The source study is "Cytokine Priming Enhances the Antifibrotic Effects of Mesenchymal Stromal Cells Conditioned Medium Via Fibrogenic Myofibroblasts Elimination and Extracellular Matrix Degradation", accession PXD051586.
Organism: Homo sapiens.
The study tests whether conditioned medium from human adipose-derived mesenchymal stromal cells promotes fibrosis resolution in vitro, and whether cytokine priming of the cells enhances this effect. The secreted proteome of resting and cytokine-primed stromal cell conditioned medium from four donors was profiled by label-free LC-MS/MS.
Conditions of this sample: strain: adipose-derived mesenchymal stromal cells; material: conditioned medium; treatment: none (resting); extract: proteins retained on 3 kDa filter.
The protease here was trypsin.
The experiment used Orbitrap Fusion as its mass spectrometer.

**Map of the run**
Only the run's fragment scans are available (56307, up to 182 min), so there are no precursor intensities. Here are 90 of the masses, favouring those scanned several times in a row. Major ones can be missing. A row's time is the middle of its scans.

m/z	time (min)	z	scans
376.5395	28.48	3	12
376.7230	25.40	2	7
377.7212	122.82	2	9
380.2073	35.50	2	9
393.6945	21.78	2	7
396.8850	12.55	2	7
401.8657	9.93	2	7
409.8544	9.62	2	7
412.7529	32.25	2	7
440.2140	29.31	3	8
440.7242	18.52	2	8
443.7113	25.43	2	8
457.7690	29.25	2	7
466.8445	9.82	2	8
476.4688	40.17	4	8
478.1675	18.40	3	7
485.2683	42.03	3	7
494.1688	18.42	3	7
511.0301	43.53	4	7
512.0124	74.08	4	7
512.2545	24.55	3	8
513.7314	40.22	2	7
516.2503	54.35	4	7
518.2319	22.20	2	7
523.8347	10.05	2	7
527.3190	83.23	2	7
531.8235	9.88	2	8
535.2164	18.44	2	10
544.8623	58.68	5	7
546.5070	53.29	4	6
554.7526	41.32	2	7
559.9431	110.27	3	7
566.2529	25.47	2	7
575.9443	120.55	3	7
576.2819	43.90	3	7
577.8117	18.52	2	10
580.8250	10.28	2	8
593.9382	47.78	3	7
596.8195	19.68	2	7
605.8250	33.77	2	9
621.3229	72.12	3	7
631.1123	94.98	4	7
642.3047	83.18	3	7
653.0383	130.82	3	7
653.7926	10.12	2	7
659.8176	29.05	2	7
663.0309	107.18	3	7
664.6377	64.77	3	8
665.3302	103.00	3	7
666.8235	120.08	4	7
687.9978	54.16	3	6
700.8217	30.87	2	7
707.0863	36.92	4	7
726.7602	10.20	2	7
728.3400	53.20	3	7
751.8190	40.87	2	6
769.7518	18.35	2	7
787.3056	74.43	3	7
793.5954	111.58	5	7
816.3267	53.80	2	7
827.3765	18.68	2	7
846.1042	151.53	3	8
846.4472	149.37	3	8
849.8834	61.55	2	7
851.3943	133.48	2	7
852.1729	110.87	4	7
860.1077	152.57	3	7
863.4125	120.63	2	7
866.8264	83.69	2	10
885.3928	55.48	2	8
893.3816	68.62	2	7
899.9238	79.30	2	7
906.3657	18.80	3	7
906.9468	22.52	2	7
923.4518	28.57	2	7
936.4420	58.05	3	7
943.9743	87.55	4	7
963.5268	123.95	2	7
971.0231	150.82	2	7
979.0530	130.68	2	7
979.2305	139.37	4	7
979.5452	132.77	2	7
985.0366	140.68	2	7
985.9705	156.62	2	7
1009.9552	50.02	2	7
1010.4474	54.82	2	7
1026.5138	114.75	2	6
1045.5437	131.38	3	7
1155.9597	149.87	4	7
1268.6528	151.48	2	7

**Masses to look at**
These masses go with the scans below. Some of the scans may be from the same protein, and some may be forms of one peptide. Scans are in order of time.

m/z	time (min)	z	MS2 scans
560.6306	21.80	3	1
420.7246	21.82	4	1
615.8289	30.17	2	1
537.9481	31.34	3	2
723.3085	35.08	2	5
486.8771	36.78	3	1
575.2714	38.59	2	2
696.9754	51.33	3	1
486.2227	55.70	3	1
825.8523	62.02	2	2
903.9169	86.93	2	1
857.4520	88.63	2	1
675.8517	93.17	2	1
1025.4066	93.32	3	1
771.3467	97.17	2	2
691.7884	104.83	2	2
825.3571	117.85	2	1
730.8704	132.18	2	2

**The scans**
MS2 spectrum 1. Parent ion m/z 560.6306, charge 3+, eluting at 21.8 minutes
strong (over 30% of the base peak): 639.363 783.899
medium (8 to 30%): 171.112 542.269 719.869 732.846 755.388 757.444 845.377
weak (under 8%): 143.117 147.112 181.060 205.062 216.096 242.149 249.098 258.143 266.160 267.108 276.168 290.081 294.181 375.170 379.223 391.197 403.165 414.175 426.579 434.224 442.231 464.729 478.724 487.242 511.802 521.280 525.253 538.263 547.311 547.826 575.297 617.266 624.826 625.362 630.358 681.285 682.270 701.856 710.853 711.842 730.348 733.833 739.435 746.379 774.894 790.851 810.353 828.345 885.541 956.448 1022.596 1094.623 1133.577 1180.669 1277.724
Identified fragments: 147.112 y1 +K | 434.224 y4 +GTE | 547.311 y5 +L | 757.444 y7 +PL | 379.223 y7++ | 885.541 y8 +K | 1022.596 y9 +H | 511.802 y9++ | 1180.669 y11 +SA | 1277.724 y12 +P | 639.363 y12++ | 719.869 y13++ +C[Carboxymethyl] | 755.388 y14++ +A | 783.899 y15++ +G | 171.112 b2 +IG | 242.149 b3 +A | 403.165 b4 +C[Carboxymethyl] | 1133.577 b11 | 258.143 y2-H2O | 739.435 y7-H2O | 630.358 y12-H2O++ | 746.379 y14-H2O++ | 774.894 y15-H2O++ | 143.117 a2 | 375.170 a4 | 266.160 int(HK) | 290.081 int(GAC[Carboxymethyl]) | 521.280 int(PSAHK)
Sequences that fit:
1. IGAC[Carboxymethyl]PSAHKPLLGTEK: 0.99

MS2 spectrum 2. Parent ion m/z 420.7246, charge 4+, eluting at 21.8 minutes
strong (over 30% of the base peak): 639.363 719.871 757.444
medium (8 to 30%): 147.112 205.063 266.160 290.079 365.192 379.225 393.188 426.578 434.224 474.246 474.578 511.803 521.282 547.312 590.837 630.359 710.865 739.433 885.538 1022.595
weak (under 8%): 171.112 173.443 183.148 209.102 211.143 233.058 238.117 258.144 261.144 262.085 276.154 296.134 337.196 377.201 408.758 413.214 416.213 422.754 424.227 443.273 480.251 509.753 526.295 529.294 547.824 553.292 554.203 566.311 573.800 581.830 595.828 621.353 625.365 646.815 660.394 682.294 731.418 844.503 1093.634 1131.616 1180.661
Same neutral mass as scan 1, at another charge and at about the same time. The peaks in common include scan 1's y7, y7++, y8, y9, y9++, y11, y12++ and y13++.
Identified fragments: 147.112 y1 +K | 276.154 y2 +E | 377.201 y3 +T | 434.224 y4 +G | 547.312 y5 +L | 660.394 y6 +L | 757.444 y7 +P | 379.225 y7++ | 885.538 y8 +K | 443.273 y8++ | 1022.595 y9 +H | 511.803 y9++ | 1093.634 y10 +A | 1180.661 y11 +S | 590.837 y11++ | 639.363 y12++ +P | 426.578 y12+++ | 719.871 y13++ +C[Carboxymethyl] | 480.251 y13+++ | 171.112 b2 +IG | 258.144 y2-H2O | 416.213 y4-H2O | 209.102 y4-NH3++ | 529.294 y5-H2O | 739.433 y7-H2O | 581.830 y11-H2O++ | 630.359 y12-H2O++ | 710.865 y13-H2O++ | 183.148 int(PL-CO) | 205.063 int(AC[Carboxymethyl]-CO) | 211.143 int(PL) | 233.058 int(AC[Carboxymethyl]) | 266.160 int(HK) | 290.079 int(GAC[Carboxymethyl]) | 296.134 int(SAH) | 337.196 int(AHK) | 393.188 int(PSAH) | 424.227 int(SAHK) | 521.282 int(PSAHK)
Sequences that fit:
1. IGAC[Carboxymethyl]PSAHKPLLGTEK: 0.99

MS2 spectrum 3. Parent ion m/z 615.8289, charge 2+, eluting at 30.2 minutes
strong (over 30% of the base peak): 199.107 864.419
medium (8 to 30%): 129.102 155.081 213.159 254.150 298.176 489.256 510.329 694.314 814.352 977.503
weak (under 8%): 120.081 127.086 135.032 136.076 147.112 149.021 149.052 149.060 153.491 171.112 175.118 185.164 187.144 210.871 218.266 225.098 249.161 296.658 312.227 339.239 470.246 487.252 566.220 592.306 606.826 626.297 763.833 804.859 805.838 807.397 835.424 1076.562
Identified fragments: 175.118 y1 +R | 566.220 y4 +EC[Carboxymethyl]T | 694.314 y5 +K | 807.397 y6 +L | 864.419 y7 +G | 977.503 y8 +L | 489.256 y8++ | 1076.562 y9 +V | 155.081 b2 +GP | 254.150 b3 +V | 127.086 a2 | 606.826 precursor-H2O++
Sequences that fit:
1. GPVLGLKEC[Carboxymethyl]TR: 0.99

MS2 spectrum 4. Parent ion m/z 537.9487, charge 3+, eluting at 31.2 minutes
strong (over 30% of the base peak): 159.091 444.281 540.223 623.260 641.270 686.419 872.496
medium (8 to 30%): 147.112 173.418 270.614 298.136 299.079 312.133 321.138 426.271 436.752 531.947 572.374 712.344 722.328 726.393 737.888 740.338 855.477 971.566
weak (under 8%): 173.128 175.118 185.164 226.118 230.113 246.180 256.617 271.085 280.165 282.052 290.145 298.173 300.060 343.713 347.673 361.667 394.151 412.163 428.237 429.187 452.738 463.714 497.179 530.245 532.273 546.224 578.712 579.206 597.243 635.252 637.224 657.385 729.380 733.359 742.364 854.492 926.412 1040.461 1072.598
Identified fragments: 147.112 y1 +K | 246.180 y2 +V | 444.281 y4 +PT | 572.374 y5 +K | 686.419 y6 +N | 343.713 y6++ | 872.496 y7 +W | 436.752 y7++ | 971.566 y8 +V | 657.385 y11++ +LQT | 737.888 y12++ +C[Carboxymethyl] | 299.079 b2 +HC[Carboxymethyl] | 412.163 b3 +L | 540.223 b4 +Q | 270.614 b4++ | 641.270 b5 +T | 321.138 b5++ | 740.338 b6 +V | 926.412 b7 +W | 463.714 b7++ | 1040.461 b8 +N | 733.359 b12++ | 426.271 y4-H2O | 854.492 y7-H2O | 855.477 y7-NH3 | 428.237 y7-NH3++ | 729.380 y12-NH3++ | 394.151 b3-H2O | 623.260 b5-H2O | 312.133 b5-H2O++ | 722.328 b6-H2O | 361.667 b6-H2O++ | 271.085 a2 | 712.344 a6 | 531.947 precursor-H2O+++ | 532.273 precursor-NH3+++ | 230.113 int(QT) | 280.165 int(PTV-H2O) | 298.173 int(PTV) | 159.091 immonium W
Sequences that fit:
1. HC[Carboxymethyl]LQTVWNKPTVK: 0.99

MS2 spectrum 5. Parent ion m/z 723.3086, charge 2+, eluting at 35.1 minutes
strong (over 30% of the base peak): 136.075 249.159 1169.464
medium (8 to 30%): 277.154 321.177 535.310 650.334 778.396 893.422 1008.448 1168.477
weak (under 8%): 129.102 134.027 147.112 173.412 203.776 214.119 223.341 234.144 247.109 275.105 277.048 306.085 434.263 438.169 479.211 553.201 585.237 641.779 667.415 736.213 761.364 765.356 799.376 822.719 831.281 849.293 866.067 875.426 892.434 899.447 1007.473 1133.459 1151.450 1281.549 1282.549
Identified fragments: nothing assigned
Sequences that fit: no reliable match
A peptide near this m/z would explain some peaks: YIC[Carboxymethyl]DNQDTISSK, 2+, precursor 722.82. Ions: 147.112 y1 | 234.144 y2 | 277.154 b2 | 321.177 y3 | 434.263 y4 | 438.169 b3 | 535.310 y5 | 650.334 y6 | 778.396 y7 | 892.434 y8 | 1168.477 y10

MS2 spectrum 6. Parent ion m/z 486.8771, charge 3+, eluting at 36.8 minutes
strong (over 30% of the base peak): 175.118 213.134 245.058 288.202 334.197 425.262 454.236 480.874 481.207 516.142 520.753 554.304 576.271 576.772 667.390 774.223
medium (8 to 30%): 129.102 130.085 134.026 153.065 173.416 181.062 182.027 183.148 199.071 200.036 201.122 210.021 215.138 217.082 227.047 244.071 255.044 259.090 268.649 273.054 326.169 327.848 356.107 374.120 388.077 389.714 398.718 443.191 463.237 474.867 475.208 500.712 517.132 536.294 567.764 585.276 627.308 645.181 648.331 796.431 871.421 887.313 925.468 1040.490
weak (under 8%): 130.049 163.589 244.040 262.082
Identified fragments: 175.118 y1 +R | 288.202 y2 +L | 425.262 y3 +H | 213.134 y3++ | 554.304 y4 +E | 667.390 y5 +L | 334.197 y5++ | 796.431 y6 +E | 398.718 y6++ | 925.468 y7 +E | 463.237 y7++ | 1040.490 y8 +D | 520.753 y8++ | 585.276 y9++ +E | 536.294 y4-H2O | 268.649 y4-H2O++ | 389.714 y6-H2O++ | 454.236 y7-H2O++ | 576.271 y9-H2O++ | 273.054 b2-NH3 | 516.142 b4-H2O | 645.181 b5-H2O | 774.223 b6-H2O | 887.313 b7-H2O | 262.082 a2 | 480.874 precursor-H2O+++ | 259.090 int(EE) | 356.107 int(EDE-H2O) | 374.120 int(EDE) | 481.207 precursor-H2O+++ 13C | 576.772 y9-H2O++ 13C
Sequences that fit:
1. QC[Carboxymethyl]EDEELEHLR: 0.99

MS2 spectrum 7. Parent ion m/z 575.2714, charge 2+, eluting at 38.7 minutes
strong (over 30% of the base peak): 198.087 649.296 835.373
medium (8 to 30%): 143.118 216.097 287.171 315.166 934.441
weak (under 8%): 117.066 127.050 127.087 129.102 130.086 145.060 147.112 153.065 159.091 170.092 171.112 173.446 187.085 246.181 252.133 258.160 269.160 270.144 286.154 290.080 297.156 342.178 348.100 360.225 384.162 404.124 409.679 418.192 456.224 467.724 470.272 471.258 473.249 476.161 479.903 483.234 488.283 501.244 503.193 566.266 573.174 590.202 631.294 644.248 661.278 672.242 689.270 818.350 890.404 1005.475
Identified fragments: 147.112 y1 +K | 246.181 y2 +V | 360.225 y3 +N | 488.283 y4 +Q | 649.296 y5 +C[Carboxymethyl] | 835.373 y6 +W | 418.192 y6++ | 934.441 y7 +V | 467.724 y7++ | 1005.475 y8 +A | 145.060 b2 +GS | 216.097 b3 +A | 315.166 b4 +V | 501.244 b5 +W | 129.102 y1-H2O | 130.086 y1-NH3 | 470.272 y4-H2O | 471.258 y4-NH3 | 818.350 y6-NH3 | 409.679 y6-NH3++ | 127.050 b2-H2O | 198.087 b3-H2O | 297.156 b4-H2O | 483.234 b5-H2O | 644.248 b6-H2O | 117.066 a2 | 287.171 a4 | 473.249 a5 | 566.266 precursor-H2O++ | 143.118 int(AV-CO) | 171.112 int(AV) | 258.160 int(VW-CO) | 286.154 int(VW) | 290.080 int(C[Carboxymethyl]Q) | 342.178 int(QNV) | 348.100 int(WC[Carboxymethyl]) | 404.124 int(C[Carboxymethyl]QN) | 476.161 int(WC[Carboxymethyl]Q) | 503.193 int(C[Carboxymethyl]QNV) | 590.202 int(WC[Carboxymethyl]QN) | 159.091 immonium W
Sequences that fit:
1. GSAVWC[Carboxymethyl]QNVK: 0.99

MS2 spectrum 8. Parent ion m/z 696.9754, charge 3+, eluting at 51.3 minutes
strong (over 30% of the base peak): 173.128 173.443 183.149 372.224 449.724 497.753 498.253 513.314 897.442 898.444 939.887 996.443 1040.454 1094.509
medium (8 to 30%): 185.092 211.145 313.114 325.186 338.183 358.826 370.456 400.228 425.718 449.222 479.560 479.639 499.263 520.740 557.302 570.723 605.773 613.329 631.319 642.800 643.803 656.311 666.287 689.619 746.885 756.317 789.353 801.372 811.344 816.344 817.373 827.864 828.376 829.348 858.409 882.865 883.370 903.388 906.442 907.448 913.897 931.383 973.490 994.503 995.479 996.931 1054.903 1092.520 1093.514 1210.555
Identified fragments: 400.228 y3 +PQR | 513.314 y4 +I | 789.353 y6 +C[Carboxymethyl]D | 903.388 y7 +N | 1040.454 y8 +H | 520.740 y8++ | 1210.555 y10 +GL | 656.311 y11++ +T | 882.865 y14++ +YC[Carboxymethyl]E | 939.887 y15++ +N | 996.443 y16++ +I | 211.145 b2 +PI | 325.186 b3 +N | 931.383 y15-NH3++ | 183.149 a2 | 883.370 y14++ 13C
Sequences that fit:
1. PINYC[Carboxymethyl]ETGLHNC[Carboxymethyl]DIPQR: 0.99

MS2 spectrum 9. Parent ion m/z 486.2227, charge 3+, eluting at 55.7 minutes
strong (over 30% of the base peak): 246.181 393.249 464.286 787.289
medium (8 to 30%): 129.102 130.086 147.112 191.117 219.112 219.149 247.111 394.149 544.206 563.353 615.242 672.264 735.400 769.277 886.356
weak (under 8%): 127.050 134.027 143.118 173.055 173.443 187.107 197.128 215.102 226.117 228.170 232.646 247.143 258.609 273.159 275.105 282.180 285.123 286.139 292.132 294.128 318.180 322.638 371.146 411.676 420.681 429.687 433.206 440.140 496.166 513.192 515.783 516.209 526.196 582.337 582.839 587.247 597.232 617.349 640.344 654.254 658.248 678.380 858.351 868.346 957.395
Identified fragments: nothing assigned
Sequences that fit: unidentified

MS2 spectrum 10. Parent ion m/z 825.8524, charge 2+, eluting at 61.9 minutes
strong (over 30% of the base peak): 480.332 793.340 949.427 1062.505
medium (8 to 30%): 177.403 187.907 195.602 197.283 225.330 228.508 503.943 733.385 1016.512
Identified fragments: 793.340 y6 | 949.427 y8 +GV | 1062.505 y9 +L
Sequences that fit:
1. C[Carboxymethyl]PDNTLGVDC[Carboxymethyl]IEQK: 0.60

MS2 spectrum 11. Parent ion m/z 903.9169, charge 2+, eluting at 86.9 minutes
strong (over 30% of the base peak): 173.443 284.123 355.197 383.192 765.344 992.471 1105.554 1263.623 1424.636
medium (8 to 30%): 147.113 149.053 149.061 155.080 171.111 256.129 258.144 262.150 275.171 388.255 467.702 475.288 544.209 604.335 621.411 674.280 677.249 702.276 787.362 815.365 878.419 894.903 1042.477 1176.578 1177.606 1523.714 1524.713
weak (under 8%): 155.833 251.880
Identified fragments: 147.113 y1 +K | 275.171 y2 +Q | 388.255 y3 +L | 475.288 y4 +S | 604.335 y5 +E | 765.344 y6 +C[Carboxymethyl] | 878.419 y7 +L | 992.471 y8 +N | 1105.554 y9 +L | 1263.623 y11 +SA | 1424.636 y12 +C[Carboxymethyl] | 1523.714 y13 +V | 155.080 b2 +PG | 284.123 b3 +E | 383.192 b4 +V | 544.209 b5 +C[Carboxymethyl] | 702.276 b7 +SA | 815.365 b8 +L | 1042.477 b10 +NL | 258.144 y2-NH3 | 256.129 a3 | 355.197 a4 | 674.280 a7 | 787.362 a8 | 894.903 precursor-H2O++ | 1524.713 y13 13C
Sequences that fit:
1. PGEVC[Carboxymethyl]SALNLC[Carboxymethyl]ESLQK: 0.99

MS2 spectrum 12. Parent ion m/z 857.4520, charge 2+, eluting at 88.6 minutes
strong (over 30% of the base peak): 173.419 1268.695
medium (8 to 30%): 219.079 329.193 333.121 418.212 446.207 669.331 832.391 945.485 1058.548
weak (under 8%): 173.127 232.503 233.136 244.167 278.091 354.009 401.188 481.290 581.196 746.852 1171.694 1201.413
Identified fragments: 329.193 y3 +GPR | 669.331 y6 +PQD | 832.391 y7 +Y | 945.485 y8 +L | 1058.548 y9 +L | 1268.695 y11 +PL | 219.079 b2 +M[Oxidation]A | 333.121 b3 +N | 446.207 b4 +I | 418.212 a4
Sequences that fit:
1. M[Oxidation]ANIPLLLYPQDGPR: 0.99

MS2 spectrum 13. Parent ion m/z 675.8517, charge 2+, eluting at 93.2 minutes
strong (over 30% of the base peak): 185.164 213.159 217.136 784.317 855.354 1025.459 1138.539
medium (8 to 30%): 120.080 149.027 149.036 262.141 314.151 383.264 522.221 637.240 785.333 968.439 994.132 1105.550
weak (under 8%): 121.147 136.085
Identified fragments: 262.141 y2 +DK | 522.221 y4 +C[Carboxymethyl]V | 637.240 y5 +D | 784.317 y6 +F | 855.354 y7 +A | 968.439 y8 +L | 1025.459 y9 +G | 1138.539 y10 +I | 213.159 b2 +VI | 383.264 b4 +IG | 185.164 a2 | 120.080 immonium F
Sequences that fit:
1. VIIGLAFDC[Carboxymethyl]VDK: 0.99

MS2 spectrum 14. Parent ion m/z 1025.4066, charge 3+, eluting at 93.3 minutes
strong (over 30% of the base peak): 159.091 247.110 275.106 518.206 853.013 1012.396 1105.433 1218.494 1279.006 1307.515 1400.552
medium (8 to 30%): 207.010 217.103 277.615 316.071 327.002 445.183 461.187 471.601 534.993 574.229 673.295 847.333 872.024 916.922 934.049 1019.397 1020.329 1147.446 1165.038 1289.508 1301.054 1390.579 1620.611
Identified fragments: 445.183 y3 +HC[Carboxymethyl]K | 574.229 y4 +E | 673.295 y5 +V | 1019.397 y8 +C[Carboxymethyl]NA | 1147.446 y9 +Q | 1218.494 y10 +A | 1289.508 y11 +A | 1390.579 y12 +T | 1012.396 y17++ | 1105.433 y18++ +W | 1279.006 y21++ +PSY | 1307.515 y22++ +G | 1400.552 y23++ +W | 275.106 b2 +C[Carboxymethyl]I | 461.187 b3 +W | 518.206 b4 +G | 847.333 b7-H2O | 247.110 a2 | 159.091 immonium W
Sequences that fit:
1. C[Carboxymethyl]IWGPSYWC[Carboxymethyl]QNTETAAQC[Carboxymethyl]NAVEHC[Carboxymethyl]K: 0.99

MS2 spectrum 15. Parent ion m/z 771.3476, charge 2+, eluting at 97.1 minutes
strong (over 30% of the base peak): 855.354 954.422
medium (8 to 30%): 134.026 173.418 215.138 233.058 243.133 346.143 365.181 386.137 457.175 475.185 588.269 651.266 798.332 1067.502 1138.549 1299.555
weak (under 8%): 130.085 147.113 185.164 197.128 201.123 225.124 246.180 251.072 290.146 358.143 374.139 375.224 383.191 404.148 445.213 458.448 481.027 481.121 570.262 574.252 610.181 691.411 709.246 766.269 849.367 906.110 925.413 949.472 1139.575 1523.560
Identified fragments: 147.113 y1 +K | 246.180 y2 +V | 375.224 y3 +E | 651.266 y5 +C[Carboxymethyl]D | 798.332 y6 +F | 855.354 y7 +G | 954.422 y8 +V | 1067.502 y9 +L | 1138.549 y10 +A | 1299.555 y11 +C[Carboxymethyl] | 243.133 b2 +EI | 404.148 b3 +C[Carboxymethyl] | 475.185 b4 +A | 588.269 b5 +L | 130.085 y1-NH3 | 225.124 b2-H2O | 386.137 b3-H2O | 457.175 b4-H2O | 570.262 b5-H2O | 215.138 a2 | 233.058 int(C[Carboxymethyl]A) | 346.143 int(IC[Carboxymethyl]A) | 445.213 int(C[Carboxymethyl]ALV)
Sequences that fit:
1. EIC[Carboxymethyl]ALVGFC[Carboxymethyl]DEVK: 0.99

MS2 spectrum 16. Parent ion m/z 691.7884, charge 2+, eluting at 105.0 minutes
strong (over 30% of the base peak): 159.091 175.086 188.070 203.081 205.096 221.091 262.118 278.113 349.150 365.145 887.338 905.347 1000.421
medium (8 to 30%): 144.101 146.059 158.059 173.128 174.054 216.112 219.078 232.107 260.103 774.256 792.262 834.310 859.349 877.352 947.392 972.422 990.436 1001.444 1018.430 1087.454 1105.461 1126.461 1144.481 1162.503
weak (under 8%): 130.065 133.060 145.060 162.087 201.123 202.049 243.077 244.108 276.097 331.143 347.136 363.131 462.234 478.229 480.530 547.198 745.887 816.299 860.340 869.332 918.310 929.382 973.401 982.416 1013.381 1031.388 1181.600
Identified fragments: nothing assigned
Sequences that fit: no peptide assigned

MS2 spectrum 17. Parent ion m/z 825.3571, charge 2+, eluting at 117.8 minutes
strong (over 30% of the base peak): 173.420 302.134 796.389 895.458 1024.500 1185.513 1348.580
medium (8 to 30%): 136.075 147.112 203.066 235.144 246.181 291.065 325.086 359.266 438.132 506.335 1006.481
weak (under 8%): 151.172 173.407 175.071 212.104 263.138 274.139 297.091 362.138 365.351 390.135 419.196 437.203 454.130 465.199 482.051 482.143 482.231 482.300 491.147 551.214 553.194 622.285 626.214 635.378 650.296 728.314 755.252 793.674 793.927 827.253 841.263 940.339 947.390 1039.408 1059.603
Identified fragments: 147.112 y1 +K | 246.181 y2 +V | 359.266 y3 +L | 506.335 y4 +F | 635.378 y5 +E | 796.389 y6 +C[Carboxymethyl] | 895.458 y7 +V | 1024.500 y8 +E | 1185.513 y9 +C[Carboxymethyl] | 1348.580 y10 +Y | 203.066 b2 +SD | 302.134 b3 +V | 465.199 b4 +Y | 626.214 b5 +C[Carboxymethyl] | 755.252 b6 +E | 1006.481 y8-H2O | 175.071 a2 | 274.139 a3 | 437.203 a4 | 235.144 int(VY-CO) | 263.138 int(VY) | 291.065 int(C[Carboxymethyl]E) | 297.091 int(YC[Carboxymethyl]-CO) | 325.086 int(YC[Carboxymethyl]) | 390.135 int(C[Carboxymethyl]EV) | 438.132 int(C[Carboxymethyl]EF) | 454.130 int(YC[Carboxymethyl]E) | 551.214 int(C[Carboxymethyl]EFL) | 553.194 int(VYC[Carboxymethyl]E) | 136.075 immonium Y
Sequences that fit:
1. SDVYC[Carboxymethyl]EVC[Carboxymethyl]EFLVK: 0.99

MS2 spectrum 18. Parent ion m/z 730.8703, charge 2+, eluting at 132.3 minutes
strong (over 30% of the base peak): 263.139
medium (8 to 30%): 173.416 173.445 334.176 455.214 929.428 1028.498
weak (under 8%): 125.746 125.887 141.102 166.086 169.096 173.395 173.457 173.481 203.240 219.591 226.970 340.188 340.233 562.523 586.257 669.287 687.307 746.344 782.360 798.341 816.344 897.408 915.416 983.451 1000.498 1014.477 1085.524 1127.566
Identified fragments: 166.086 y1 +F | 263.139 y2 +P | 334.176 y3 +A | 340.188 b3 +IPE | 929.428 b8 | 1028.498 b9 +V | 1127.566 b10 +V | 1000.498 a9 | 141.102 int(AP-CO) | 169.096 int(AP) | 455.214 int(PELD) | 586.257 int(PELDM) | 687.307 int(PELDMT)
Sequences that fit:
1. IPELDMTEVVAPF: 0.99

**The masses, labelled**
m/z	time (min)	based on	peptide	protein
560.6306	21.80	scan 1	IGAC[Carboxymethyl]PSAHKPLLGTEK	PSAP
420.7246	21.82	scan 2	IGAC[Carboxymethyl]PSAHKPLLGTEK	PSAP
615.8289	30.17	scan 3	GPVLGLKEC[Carboxymethyl]TR	PSAP
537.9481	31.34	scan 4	HC[Carboxymethyl]LQTVWNKPTVK	PSAP
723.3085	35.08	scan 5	unlabelled	-
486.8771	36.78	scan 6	QC[Carboxymethyl]EDEELEHLR	C7
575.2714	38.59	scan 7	GSAVWC[Carboxymethyl]QNVK	PSAP
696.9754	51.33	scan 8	PINYC[Carboxymethyl]ETGLHNC[Carboxymethyl]DIPQR	NID1
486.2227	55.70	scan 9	unlabelled	-
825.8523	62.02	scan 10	C[Carboxymethyl]PDNTLGVDC[Carboxymethyl]IEQK (uncertain)	NID1, if the peptide is right
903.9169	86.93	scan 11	PGEVC[Carboxymethyl]SALNLC[Carboxymethyl]ESLQK	PSAP
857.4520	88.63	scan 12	M[Oxidation]ANIPLLLYPQDGPR	PSAP
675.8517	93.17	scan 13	VIIGLAFDC[Carboxymethyl]VDK	NID1
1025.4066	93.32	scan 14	C[Carboxymethyl]IWGPSYWC[Carboxymethyl]QNTETAAQC[Carboxymethyl]NAVEHC[Carboxymethyl]K	PSAP
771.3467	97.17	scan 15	EIC[Carboxymethyl]ALVGFC[Carboxymethyl]DEVK	PSAP
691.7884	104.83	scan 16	unlabelled	-
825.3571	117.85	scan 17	SDVYC[Carboxymethyl]EVC[Carboxymethyl]EFLVK	PSAP
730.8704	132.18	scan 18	IPELDMTEVVAPF	PSAP

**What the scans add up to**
- Scans 1, 2, 3, 4, 7, 11, 12, 14, 15, 17 and 18: 10 peptides of Prosaposin (PSAP, P07602). These scans cover residues 17-37, 47-59, 128-143, 159-186, 263-275, 311-323 and 479-519 of its 524 residues.
- Scans 8 and 13: 2 peptides of Nidogen-1 (NID1, P14543). These scans cover residues 758-774 and 979-990 of its 1247 residues. Scan 10 may belong here too.